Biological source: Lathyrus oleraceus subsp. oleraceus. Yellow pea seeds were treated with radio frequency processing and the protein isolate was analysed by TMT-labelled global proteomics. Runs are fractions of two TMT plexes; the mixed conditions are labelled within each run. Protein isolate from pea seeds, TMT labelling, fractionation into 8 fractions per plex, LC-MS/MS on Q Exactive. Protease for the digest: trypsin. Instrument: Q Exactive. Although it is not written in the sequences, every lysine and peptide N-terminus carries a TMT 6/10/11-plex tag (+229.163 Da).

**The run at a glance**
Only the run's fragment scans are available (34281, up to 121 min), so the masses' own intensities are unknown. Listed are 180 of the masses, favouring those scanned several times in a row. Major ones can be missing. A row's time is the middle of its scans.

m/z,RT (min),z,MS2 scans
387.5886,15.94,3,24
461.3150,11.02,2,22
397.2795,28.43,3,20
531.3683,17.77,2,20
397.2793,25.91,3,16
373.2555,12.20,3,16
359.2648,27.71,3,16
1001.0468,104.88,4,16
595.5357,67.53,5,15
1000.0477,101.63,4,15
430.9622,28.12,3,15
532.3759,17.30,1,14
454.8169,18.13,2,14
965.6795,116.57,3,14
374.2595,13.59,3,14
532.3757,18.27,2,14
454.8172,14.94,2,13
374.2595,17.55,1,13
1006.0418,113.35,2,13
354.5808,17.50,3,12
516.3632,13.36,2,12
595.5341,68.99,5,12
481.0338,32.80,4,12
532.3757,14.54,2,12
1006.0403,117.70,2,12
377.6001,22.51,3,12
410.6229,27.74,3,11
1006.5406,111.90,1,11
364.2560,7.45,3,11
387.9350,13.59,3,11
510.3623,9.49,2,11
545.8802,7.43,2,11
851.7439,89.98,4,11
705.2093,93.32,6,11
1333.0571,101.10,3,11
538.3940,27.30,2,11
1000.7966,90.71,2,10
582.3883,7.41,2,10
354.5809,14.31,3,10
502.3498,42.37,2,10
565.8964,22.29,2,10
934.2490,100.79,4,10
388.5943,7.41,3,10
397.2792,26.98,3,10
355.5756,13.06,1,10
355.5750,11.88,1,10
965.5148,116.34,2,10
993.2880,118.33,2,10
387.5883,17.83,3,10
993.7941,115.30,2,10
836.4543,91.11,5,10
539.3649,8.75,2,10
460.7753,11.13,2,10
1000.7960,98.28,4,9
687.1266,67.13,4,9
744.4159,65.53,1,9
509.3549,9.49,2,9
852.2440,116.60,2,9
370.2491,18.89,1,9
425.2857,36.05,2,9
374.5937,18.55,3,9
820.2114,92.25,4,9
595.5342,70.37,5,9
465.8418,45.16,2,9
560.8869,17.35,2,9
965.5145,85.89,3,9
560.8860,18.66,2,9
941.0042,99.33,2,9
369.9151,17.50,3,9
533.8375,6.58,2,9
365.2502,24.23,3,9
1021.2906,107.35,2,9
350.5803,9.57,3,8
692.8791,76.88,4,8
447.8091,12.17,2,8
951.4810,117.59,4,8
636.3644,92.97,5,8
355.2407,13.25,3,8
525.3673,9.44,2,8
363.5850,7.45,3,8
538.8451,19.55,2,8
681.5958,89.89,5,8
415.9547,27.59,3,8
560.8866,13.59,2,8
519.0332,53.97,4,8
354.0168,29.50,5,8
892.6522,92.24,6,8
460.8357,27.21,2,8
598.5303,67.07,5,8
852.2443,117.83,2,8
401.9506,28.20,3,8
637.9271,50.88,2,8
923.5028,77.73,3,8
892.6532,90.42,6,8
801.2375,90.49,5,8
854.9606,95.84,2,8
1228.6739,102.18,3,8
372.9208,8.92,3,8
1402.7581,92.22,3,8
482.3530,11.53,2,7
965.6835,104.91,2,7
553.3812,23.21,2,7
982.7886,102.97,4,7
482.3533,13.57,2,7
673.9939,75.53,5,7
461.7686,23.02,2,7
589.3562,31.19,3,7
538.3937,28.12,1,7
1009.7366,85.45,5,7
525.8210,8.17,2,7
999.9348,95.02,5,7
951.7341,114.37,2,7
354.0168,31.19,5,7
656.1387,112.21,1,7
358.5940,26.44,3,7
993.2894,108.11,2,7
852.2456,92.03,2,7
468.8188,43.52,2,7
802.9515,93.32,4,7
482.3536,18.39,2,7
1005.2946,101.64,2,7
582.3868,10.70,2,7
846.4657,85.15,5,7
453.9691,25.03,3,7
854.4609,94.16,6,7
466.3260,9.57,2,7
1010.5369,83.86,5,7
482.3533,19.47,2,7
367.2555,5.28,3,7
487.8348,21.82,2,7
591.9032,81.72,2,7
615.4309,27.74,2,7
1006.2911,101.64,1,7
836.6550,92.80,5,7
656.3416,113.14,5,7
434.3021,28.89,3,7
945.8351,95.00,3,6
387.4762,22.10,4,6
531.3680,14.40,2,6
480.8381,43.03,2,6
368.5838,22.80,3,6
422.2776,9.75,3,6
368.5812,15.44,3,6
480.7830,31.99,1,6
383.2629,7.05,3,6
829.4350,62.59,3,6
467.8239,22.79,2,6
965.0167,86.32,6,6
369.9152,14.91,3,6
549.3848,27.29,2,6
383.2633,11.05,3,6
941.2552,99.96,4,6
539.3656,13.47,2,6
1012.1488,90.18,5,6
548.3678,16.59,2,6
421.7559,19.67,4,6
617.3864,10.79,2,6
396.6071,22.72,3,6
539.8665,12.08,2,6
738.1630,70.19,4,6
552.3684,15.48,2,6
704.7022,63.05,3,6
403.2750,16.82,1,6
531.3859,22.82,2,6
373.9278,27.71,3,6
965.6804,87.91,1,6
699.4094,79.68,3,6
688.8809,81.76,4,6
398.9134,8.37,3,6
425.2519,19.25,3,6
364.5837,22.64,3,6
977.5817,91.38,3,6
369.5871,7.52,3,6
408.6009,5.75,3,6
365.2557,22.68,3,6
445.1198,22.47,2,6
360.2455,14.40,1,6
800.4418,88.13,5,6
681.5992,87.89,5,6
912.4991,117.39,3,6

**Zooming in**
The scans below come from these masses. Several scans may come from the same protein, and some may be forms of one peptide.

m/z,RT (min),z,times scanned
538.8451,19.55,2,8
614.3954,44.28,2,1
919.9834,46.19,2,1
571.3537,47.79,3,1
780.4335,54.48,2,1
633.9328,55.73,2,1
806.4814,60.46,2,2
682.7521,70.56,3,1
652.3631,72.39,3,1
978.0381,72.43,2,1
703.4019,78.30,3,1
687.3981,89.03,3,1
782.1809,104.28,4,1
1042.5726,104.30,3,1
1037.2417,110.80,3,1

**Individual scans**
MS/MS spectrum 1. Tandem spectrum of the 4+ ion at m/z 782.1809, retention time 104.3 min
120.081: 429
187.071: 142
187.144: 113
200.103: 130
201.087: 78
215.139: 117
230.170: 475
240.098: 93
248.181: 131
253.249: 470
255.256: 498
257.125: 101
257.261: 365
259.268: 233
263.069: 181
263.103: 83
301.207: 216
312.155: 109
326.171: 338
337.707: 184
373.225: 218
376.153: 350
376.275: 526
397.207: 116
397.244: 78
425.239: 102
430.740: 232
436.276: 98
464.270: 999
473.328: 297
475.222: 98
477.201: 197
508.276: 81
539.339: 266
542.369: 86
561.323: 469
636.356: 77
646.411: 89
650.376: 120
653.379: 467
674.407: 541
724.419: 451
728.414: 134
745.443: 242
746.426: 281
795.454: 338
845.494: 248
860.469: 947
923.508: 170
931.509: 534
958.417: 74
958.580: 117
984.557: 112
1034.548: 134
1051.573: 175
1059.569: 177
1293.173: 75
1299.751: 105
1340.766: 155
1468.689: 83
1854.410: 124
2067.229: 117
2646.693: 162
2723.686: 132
Assignment: AYPLADAQLTITIM[Oxidation]DLVQQAANYK [0.99]
From: RNA binding protein snu13 (KIW84_041349, A0A9D4XCE2)
What each peak is: int. AD 187.071, int. LT-CO 187.144, int. AQ 200.103, int. LT 215.139, cleaved tag 230.170, int. QQ 257.125, int. M[Oxidation]D 263.069, b1 301.207, int. IM[Oxidation]D 376.153, y1 376.275, int. PLAD 397.207, a2 436.276, b2 464.270, int. M[Oxidation]DLV 475.222, int. TIM[Oxidation]D 477.201, y2 539.339, b3 561.323, y3-NH3 636.356, a4 646.411, y3 653.379, b4 674.407, y4 724.419, b5 745.443, y5 795.454, b6 860.469, y6 923.508, b7 931.509, y7-NH3 1034.548, y7 1051.573, b8 1059.569

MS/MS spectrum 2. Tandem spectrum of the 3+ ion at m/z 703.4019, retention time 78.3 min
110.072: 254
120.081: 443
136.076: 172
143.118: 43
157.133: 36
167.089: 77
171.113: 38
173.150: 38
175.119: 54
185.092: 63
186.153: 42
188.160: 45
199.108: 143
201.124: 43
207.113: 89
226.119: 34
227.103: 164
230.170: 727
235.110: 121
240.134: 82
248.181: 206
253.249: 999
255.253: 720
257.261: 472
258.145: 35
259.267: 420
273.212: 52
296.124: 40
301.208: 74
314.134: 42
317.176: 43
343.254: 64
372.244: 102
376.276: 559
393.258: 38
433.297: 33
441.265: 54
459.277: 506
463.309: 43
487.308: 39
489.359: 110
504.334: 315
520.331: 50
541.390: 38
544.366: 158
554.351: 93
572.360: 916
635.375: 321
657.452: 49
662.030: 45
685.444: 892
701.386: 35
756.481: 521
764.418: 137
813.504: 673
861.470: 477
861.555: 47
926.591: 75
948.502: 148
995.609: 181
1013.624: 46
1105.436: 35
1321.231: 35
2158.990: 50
Assignment: AASILAGLSFSPEMQK [0.99]
From: ATP-binding cassette sub- F member 3 (KIW84_053157, A0A9D4WSH3)
What each peak is: imm. F 120.081, int. GL-CO 143.118, int. GL 171.113, int. SP 185.092, int. PE-CO 199.108, int. SI 201.124, int. PE 227.103, cleaved tag 230.170, int. GLS-H2O 240.134, int. GLS 258.145, a1 273.212, int. SPE-H2O 296.124, b1 301.208, int. SPE 314.134, b2 372.244, y1 376.276, b3-H2O 441.265, b3 459.277, y2-NH3 487.308, y2 504.334, a4 544.366, b4-H2O 554.351, b4 572.360, y3 635.375, a5 657.452, b5 685.444, b6 756.481, y4 764.418, b7 813.504, y5 861.470, b8 926.591, y6 948.502, b9-H2O 995.609, b9 1013.624

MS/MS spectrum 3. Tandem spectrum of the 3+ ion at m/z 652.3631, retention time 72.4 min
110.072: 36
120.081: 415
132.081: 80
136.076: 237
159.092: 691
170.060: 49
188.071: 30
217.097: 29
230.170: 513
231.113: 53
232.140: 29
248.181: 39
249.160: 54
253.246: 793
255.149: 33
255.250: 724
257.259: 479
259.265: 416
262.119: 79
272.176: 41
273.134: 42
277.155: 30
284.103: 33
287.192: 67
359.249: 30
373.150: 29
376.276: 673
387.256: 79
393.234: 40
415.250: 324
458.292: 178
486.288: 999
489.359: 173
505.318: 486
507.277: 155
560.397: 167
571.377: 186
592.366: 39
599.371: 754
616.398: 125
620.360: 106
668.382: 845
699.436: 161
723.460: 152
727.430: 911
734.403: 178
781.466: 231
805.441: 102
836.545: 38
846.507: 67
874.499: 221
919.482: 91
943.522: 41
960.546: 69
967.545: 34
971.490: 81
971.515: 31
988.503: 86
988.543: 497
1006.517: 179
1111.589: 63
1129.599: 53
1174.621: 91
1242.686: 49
Assignment: GQALQFNWLYEK [0.99]
From: Nudix hydrolase 3 (KIW84_040839, A0A9D4X8K8)
What each peak is: imm. F 120.081, imm. Y 136.076, imm. W 159.092, cleaved tag 230.170, int. LY-CO 249.160, int. FN 262.119, int. LY 277.155, b1 287.192, y1-NH3 359.249, y1 376.276, a2 387.256, b2 415.250, a3 458.292, b3 486.288, y2 505.318, a4 571.377, b4 599.371, y3 668.382, a5 699.436, b5 727.430, y4 781.466, a6 846.507, b6 874.499, a7 960.546, y5 967.545, b7-NH3 971.515, b7 988.543, b8 1174.621

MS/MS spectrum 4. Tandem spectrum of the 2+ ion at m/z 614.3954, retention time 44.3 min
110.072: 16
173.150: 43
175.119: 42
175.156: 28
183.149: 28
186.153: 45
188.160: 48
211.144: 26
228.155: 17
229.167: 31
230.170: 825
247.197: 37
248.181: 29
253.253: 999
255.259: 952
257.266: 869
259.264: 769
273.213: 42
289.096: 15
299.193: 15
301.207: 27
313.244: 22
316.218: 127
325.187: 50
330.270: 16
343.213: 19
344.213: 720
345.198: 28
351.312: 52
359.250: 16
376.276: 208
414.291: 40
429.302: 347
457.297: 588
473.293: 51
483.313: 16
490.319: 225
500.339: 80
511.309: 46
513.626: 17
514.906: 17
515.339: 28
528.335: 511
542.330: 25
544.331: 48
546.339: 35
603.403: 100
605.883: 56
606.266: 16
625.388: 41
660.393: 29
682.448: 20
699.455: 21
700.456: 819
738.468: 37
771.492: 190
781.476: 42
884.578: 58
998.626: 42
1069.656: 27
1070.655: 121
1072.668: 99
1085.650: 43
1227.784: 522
Assignment: NLAPLNK [0.99]
From: Uncharacterized GPI-anchored protein At5g19230-like domain-containing protein (KIW84_030485, A0A9D4XPV0)
What each peak is: int. PL-CO 183.149, int. PL 211.144, cleaved tag 230.170, a1 316.218, int. PLN 325.187, b1 344.213, y1-NH3 359.250, y1 376.276, a2 429.302, b2 457.297, y2-NH3 473.293, y2 490.319, a3 500.339, b3-NH3 511.309, b3 528.335, y3 603.403, precursor-NH3 2+ 605.883, b4 625.388, y4-H2O 682.448, y4 700.456, b5 738.468, y5 771.492, y6 884.578, precursor 1227.784

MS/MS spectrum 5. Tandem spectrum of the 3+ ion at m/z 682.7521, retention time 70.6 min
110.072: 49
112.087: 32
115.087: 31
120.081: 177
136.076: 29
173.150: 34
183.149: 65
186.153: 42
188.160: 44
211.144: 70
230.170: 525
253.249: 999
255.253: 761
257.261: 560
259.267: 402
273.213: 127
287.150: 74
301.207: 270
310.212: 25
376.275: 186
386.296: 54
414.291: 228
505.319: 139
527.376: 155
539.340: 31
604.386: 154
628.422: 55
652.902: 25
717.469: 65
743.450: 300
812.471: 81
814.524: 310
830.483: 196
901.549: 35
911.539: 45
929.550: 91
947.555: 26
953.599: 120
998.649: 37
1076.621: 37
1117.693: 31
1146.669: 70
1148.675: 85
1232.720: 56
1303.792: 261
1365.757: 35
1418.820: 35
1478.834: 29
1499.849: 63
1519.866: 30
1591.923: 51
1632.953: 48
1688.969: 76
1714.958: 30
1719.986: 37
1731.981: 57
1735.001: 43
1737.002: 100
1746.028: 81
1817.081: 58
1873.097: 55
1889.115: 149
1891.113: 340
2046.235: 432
Assignment: ALLTDSVFRPLVEK [0.99]
From: L-ascorbate peroxidase, cytosolic (APX1, P48534)
What each peak is: imm. R-NH3 112.087, imm. F 120.081, cleaved tag 230.170, a1 273.213, b1 301.207, int. PLV 310.212, y1 376.275, a2 386.296, b2 414.291, y2 505.319, b3 527.376, y3 604.386, b4 628.422, y4 717.469, b5 743.450, b6-H2O 812.471, y5 814.524, b6 830.483, a7 901.549, b7-H2O 911.539, b7 929.550, y6-NH3 953.599, b8 1076.621, y7 1117.693, b9 1232.720, y9 1303.792, y10 1418.820, y11 1519.866, y12 1632.953, y13 1746.028, precursor 2046.235

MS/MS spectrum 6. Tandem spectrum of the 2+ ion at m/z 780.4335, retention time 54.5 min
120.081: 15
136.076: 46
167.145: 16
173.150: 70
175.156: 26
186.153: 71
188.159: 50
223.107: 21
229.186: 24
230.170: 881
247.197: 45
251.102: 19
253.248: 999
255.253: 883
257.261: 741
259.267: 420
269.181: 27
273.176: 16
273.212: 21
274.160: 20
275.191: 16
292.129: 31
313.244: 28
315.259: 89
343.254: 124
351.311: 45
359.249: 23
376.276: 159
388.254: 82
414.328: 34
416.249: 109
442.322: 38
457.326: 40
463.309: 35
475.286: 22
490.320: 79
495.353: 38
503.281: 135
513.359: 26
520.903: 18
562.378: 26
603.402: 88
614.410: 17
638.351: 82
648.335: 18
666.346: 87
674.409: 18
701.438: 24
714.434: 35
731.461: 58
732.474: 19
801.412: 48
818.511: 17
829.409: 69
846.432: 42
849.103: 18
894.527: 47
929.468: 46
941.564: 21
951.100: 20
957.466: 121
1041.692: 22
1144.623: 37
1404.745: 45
Assignment: WSYYQINK [0.99]
From: Nudix hydrolase 3 (KIW84_040839, A0A9D4X8K8)
What each peak is: imm. Y 136.076, cleaved tag 230.170, y1-NH3 359.249, y1 376.276, a1 388.254, b1 416.249, a2 475.286, y2 490.320, b2 503.281, y3 603.402, a3 638.351, b3-H2O 648.335, b3 666.346, y4-NH3 714.434, y4 731.461, a4 801.412, b4 829.409, y5 894.527, a5 929.468, b5 957.466, y7 1144.623

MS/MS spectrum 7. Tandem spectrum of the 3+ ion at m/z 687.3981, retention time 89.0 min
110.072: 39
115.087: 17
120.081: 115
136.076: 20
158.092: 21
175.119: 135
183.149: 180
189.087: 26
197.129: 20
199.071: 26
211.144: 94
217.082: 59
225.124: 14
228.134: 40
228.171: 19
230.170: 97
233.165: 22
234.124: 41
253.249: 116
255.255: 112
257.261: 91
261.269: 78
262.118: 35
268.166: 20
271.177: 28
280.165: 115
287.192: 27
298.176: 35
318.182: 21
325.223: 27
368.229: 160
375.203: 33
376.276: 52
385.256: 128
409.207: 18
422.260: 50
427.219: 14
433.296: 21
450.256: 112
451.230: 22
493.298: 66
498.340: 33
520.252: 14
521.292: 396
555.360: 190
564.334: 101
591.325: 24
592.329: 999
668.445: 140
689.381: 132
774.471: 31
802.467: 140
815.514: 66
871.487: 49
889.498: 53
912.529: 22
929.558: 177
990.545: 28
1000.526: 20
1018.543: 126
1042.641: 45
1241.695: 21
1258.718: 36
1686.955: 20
Assignment: GYAAPISELNFLGLPIR [0.99]
From: C3H1-type domain-containing protein (KIW84_041988, A0A9D4X9U5)
What each peak is: imm. F 120.081, imm. Y 136.076, y1-NH3 158.092, y1 175.119, int. PI-CO 183.149, int. SE-CO 189.087, int. SE-H2O 199.071, int. PI 211.144, int. SE 217.082, int. LN 228.134, cleaved tag 230.170, int. NF-CO 234.124, int. NF 262.118, int. GLP 268.166, y2-NH3 271.177, int. PIS-H2O 280.165, b1 287.192, int. PIS 298.176, int. FLG 318.182, y3-NH3 368.229, int. LNF 375.203, y3 385.256, a2 422.260, int. PISE 427.219, b2 450.256, a3 493.298, y4 498.340, b3 521.292, y5 555.360, a4 564.334, b4 592.329, y6 668.445, b5 689.381, a6 774.471, b6 802.467, y7 815.514, b7-H2O 871.487, b7 889.498, y8-NH3 912.529, y8 929.558, a8 990.545, b8-H2O 1000.526, b8 1018.543, y9 1042.641, y11-NH3 1241.695, y11 1258.718

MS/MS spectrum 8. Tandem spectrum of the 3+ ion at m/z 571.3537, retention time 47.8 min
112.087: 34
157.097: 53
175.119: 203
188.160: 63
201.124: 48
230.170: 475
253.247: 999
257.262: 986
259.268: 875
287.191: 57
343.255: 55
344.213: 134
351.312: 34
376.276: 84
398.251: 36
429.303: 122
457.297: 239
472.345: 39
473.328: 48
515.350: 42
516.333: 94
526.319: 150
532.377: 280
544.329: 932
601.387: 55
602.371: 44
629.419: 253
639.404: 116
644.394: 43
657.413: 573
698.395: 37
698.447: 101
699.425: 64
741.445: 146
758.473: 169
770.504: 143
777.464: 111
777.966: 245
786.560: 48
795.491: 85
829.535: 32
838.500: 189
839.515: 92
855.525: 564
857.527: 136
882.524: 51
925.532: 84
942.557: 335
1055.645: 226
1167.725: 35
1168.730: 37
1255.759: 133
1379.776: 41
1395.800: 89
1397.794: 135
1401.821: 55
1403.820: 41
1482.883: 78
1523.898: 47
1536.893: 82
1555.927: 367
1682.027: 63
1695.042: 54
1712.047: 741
Assignment: LINERSLSPPK [0.70]
What each peak is: imm. R-NH3 112.087, cleaved tag 230.170, b1 343.255, y1 376.276, y2 473.328, y4-H2O 639.404, y4 657.413, b4 699.425, y5 770.504, b5-NH3 838.500, y6-H2O 839.515, b5 855.525, y6 857.527, b6-NH3 925.532, b6 942.557, b7 1055.645, precursor 1712.047

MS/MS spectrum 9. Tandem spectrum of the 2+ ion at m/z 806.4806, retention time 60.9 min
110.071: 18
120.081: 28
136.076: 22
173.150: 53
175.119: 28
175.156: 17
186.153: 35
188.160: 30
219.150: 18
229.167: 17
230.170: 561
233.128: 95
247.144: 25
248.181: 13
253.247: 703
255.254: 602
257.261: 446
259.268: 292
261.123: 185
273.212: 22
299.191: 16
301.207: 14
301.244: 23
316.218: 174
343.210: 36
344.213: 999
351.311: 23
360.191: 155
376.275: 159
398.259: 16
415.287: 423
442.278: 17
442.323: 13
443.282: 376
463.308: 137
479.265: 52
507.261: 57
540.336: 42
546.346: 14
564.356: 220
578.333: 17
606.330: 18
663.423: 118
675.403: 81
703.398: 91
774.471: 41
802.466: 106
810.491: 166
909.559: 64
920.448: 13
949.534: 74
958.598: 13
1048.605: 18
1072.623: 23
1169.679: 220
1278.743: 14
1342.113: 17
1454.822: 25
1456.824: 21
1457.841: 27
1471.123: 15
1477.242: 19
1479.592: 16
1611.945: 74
Assignment: NVPYVFVTSK [0.99]
From: RNA binding protein snu13 (KIW84_041349, A0A9D4XCE2)
What each peak is: imm. F 120.081, imm. Y 136.076, int. VF-CO 219.150, cleaved tag 230.170, int. PY-CO 233.128, int. VF 247.144, int. PY 261.123, a1 316.218, b1 344.213, int. VPY 360.191, y1 376.275, a2 415.287, b2 443.282, y2 463.308, int. PYVF 507.261, b3 540.336, y3-H2O 546.346, y3 564.356, int. PYVFV 606.330, y4 663.423, a4 675.403, b4 703.398, a5 774.471, b5 802.466, y5 810.491, y6 909.559, b6 949.534, b7 1048.605, y7 1072.623, y8 1169.679, precursor 1611.945

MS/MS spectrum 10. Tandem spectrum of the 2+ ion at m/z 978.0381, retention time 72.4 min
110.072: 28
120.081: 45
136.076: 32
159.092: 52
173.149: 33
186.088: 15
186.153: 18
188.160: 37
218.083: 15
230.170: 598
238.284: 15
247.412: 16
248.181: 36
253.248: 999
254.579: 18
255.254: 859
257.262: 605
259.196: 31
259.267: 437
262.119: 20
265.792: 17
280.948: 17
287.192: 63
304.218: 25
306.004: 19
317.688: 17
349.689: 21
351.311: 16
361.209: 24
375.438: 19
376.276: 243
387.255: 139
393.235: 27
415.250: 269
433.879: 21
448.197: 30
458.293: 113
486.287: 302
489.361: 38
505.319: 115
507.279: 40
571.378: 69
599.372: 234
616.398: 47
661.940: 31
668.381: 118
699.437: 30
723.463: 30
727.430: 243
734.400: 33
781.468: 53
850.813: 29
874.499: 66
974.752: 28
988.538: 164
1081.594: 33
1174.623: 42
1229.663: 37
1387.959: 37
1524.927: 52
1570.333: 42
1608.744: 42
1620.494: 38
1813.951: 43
Same neutral mass as scan 3, at another charge and at about the same time. Shared peaks include scan 3's b5, b6, b7, b8, y1, y2, y3 and y4.
Assignment: GQALQFNWLYEK [0.90]
From: Nudix hydrolase 3 (KIW84_040839, A0A9D4X8K8)
What each peak is: imm. F 120.081, imm. Y 136.076, imm. W 159.092, cleaved tag 230.170, a1 259.196, b1 287.192, y1 376.276, a2 387.255, b2 415.250, int. FNW 448.197, a3 458.293, b3 486.287, y2 505.319, a4 571.378, b4 599.372, y3 668.381, a5 699.437, b5 727.430, y4 781.468, b6 874.499, b7 988.538, y6 1081.594, b8 1174.623

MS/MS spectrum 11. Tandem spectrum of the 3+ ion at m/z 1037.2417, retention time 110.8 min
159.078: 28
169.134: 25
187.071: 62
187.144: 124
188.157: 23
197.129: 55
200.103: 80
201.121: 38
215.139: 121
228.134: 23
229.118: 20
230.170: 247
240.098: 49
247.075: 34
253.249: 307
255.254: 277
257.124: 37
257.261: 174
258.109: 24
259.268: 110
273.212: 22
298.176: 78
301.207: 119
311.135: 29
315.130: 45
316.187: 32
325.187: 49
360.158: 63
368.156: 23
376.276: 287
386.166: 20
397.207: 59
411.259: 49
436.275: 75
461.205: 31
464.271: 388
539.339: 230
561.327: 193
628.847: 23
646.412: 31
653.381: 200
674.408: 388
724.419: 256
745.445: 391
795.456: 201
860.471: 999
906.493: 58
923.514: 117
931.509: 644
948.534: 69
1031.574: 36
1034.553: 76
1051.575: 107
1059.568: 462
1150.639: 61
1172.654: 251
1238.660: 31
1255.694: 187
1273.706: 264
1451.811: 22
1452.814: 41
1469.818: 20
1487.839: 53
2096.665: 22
Against scan 1, this peptide measures about 15.99 Da lighter. The peaks in common include scan 1's b8, y1, y2, y3, y4, y5, y6 and y7.
Assignment: AYPLADAQLTITIMDLVQQAANYK [0.99]
From: RNA binding protein snu13 (KIW84_041349, A0A9D4XCE2)
What each peak is: int. AD-CO 159.078, int. AD 187.071, int. LT-CO 187.144, int. LT-H2O 197.129, int. AQ 200.103, int. LT 215.139, int. VQ 228.134, int. DL 229.118, cleaved tag 230.170, int. MD 247.075, int. QQ 257.124, int. ADA 258.109, a1 273.212, int. TIT-H2O 298.176, b1 301.207, int. DAQ 315.130, int. TIT 316.187, int. IMD 360.158, y1 376.276, int. ADAQ 386.166, int. PLAD 397.207, a2 436.275, int. TIMD 461.205, b2 464.271, y2 539.339, b3 561.327, a4 646.412, y3 653.381, b4 674.408, y4 724.419, b5 745.445, y5 795.456, b6 860.471, y6-NH3 906.493, y6 923.514, b7 931.509, a8 1031.574, y7-NH3 1034.553, y7 1051.575, b8 1059.568, y8 1150.639, b9 1172.654, b10-H2O 1255.694, b10 1273.706, b12-H2O 1469.818, b12 1487.839

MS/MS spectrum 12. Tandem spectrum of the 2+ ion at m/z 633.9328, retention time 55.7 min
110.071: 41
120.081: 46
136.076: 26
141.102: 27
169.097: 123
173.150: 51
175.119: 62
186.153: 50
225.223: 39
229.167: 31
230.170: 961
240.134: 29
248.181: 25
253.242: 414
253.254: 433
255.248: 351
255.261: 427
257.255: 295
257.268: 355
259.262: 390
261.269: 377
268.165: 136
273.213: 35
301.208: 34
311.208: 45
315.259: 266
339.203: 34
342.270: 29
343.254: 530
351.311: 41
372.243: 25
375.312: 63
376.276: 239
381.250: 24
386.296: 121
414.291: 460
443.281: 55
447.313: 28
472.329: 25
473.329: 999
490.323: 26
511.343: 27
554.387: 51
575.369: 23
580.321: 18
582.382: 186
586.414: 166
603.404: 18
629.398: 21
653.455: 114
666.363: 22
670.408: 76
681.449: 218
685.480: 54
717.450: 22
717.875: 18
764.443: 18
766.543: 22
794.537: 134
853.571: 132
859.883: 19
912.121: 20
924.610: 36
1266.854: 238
Assignment: LAPAVLPK [0.99]
From: Coiled-coil domain-containing protein 12 (KIW84_061470, A0A9D4W3X2)
What each peak is: cleaved tag 230.170, int. APA 240.134, int. PAV 268.165, a1 315.259, int. APAV 339.203, b1 343.254, y1 376.276, int. PAVL 381.250, a2 386.296, b2 414.291, y2 473.329, b3 511.343, a4 554.387, b4 582.382, y3 586.414, a5 653.455, b5 681.449, y4 685.480, a6 766.543, b6 794.537, y6 853.571, y7 924.610, precursor 1266.854

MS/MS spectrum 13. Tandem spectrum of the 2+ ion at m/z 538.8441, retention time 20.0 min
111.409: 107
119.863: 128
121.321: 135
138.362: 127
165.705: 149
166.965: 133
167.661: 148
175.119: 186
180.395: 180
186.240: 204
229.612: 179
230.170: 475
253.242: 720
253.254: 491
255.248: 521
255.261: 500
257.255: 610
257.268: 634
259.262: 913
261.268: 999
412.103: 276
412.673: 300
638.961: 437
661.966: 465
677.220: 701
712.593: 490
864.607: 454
Assignment: unidentified

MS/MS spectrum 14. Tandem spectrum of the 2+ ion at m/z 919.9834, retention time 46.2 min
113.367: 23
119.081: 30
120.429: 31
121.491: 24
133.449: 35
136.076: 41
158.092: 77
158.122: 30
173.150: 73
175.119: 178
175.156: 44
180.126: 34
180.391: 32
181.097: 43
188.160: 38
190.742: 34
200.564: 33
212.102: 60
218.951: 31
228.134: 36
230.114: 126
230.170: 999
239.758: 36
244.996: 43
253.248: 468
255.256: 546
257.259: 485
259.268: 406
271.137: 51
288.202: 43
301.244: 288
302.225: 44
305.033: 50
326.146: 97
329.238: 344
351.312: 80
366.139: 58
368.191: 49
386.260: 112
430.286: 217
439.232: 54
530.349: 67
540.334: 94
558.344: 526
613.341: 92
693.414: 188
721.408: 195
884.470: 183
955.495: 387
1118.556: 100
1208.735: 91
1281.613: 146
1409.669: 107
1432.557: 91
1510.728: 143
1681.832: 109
Assignment: VTQYYPTSGPGGNLR [0.99]
From: Uncharacterized GPI-anchored protein At5g19230-like domain-containing protein (KIW84_030485, A0A9D4XPV0)
What each peak is: imm. Y 136.076, y1-NH3 158.092, y1 175.119, int. GPG 212.102, int. NL 228.134, int. TQ 230.114, cleaved tag 230.170, y2 288.202, a1 301.244, int. PGGN 326.146, b1 329.238, b2 430.286, int. PGGNL 439.232, a3 530.349, b3-H2O 540.334, b3 558.344, y6 613.341, a4 693.414, b4 721.408, b5 884.470, y10 955.495, y11 1118.556, y12 1281.613, y13 1409.669, y14 1510.728

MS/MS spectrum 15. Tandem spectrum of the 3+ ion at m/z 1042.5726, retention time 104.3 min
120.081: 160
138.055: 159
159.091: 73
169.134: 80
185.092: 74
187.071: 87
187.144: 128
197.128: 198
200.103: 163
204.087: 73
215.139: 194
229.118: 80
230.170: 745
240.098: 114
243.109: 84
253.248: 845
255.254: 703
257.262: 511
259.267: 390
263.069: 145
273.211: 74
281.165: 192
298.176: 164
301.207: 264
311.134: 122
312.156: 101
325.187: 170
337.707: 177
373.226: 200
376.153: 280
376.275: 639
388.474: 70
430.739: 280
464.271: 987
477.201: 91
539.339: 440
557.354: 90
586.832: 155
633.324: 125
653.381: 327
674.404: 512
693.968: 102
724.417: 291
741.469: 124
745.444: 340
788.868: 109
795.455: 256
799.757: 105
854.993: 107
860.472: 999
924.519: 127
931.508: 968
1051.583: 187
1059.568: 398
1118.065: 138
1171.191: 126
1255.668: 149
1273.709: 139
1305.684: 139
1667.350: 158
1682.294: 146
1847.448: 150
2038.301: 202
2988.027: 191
Same neutral mass as scan 1, in a different charge state and at about the same time. Shared peaks include that scan's b6, b7, b8, y1, y2, y3, y4 and y5.
Assignment: AYPLADAQLTITIM[Oxidation]DLVQQAANYK [0.99]
From: RNA binding protein snu13 (KIW84_041349, A0A9D4XCE2)
What each peak is: int. AD 187.071, int. LT-CO 187.144, int. LT-H2O 197.128, int. AQ 200.103, int. LT 215.139, int. DL 229.118, cleaved tag 230.170, int. M[Oxidation]D 263.069, a1 273.211, b1 301.207, int. IM[Oxidation]D 376.153, y1 376.275, b2 464.271, int. TIM[Oxidation]D 477.201, y2 539.339, y3 653.381, b4 674.404, y4 724.417, b5 745.444, y5 795.455, b6 860.472, b7 931.508, b8 1059.568, b10 1273.709

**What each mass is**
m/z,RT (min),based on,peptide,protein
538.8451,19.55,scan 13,unknown,-
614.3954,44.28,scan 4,NLAPLNK,Uncharacterized GPI-anchored protein At5g19230-like domain-containing protein (A0A9D4XPV0)
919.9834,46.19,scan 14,VTQYYPTSGPGGNLR,Uncharacterized GPI-anchored protein At5g19230-like domain-containing protein (A0A9D4XPV0)
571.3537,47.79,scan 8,LINERSLSPPK (uncertain),-
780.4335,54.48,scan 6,WSYYQINK,Nudix hydrolase 3 (A0A9D4X8K8)
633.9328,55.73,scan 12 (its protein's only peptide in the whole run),LAPAVLPK,Coiled-coil domain-containing protein 12 (A0A9D4W3X2) (rests on one peptide)
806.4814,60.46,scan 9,NVPYVFVTSK,RNA binding protein snu13 (A0A9D4XCE2)
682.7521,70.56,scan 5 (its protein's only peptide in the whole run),ALLTDSVFRPLVEK,APX1 (rests on one peptide)
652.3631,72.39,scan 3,GQALQFNWLYEK,Nudix hydrolase 3 (A0A9D4X8K8)
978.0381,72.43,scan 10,GQALQFNWLYEK,Nudix hydrolase 3 (A0A9D4X8K8)
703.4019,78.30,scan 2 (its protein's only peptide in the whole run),AASILAGLSFSPEMQK,ATP-binding cassette sub- F member 3 (A0A9D4WSH3) (rests on one peptide)
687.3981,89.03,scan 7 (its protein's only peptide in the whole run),GYAAPISELNFLGLPIR,C3H1-type domain-containing protein (A0A9D4X9U5) (rests on one peptide)
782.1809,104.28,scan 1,AYPLADAQLTITIM[Oxidation]DLVQQAANYK,RNA binding protein snu13 (A0A9D4XCE2)
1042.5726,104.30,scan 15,AYPLADAQLTITIM[Oxidation]DLVQQAANYK,RNA binding protein snu13 (A0A9D4XCE2)
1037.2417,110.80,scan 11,AYPLADAQLTITIMDLVQQAANYK,RNA binding protein snu13 (A0A9D4XCE2)

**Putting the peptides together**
- Scans 1, 9, 11 and 15: 2 peptides of RNA binding protein snu13 (KIW84_041349, A0A9D4XCE2). These scans cover residues 108-131 and 175-184 of its 226 residues.
- Scans 3, 6 and 10: 2 peptides of Nudix hydrolase 3 (KIW84_040839, A0A9D4X8K8). These scans cover residues 288-295 and 694-705 of its 788 residues.
- Scans 4 and 14: 2 peptides of Uncharacterized GPI-anchored protein At5g19230-like domain-containing protein (KIW84_030485, A0A9D4XPV0). These scans cover residues 45-51 and 74-88 of its 195 residues.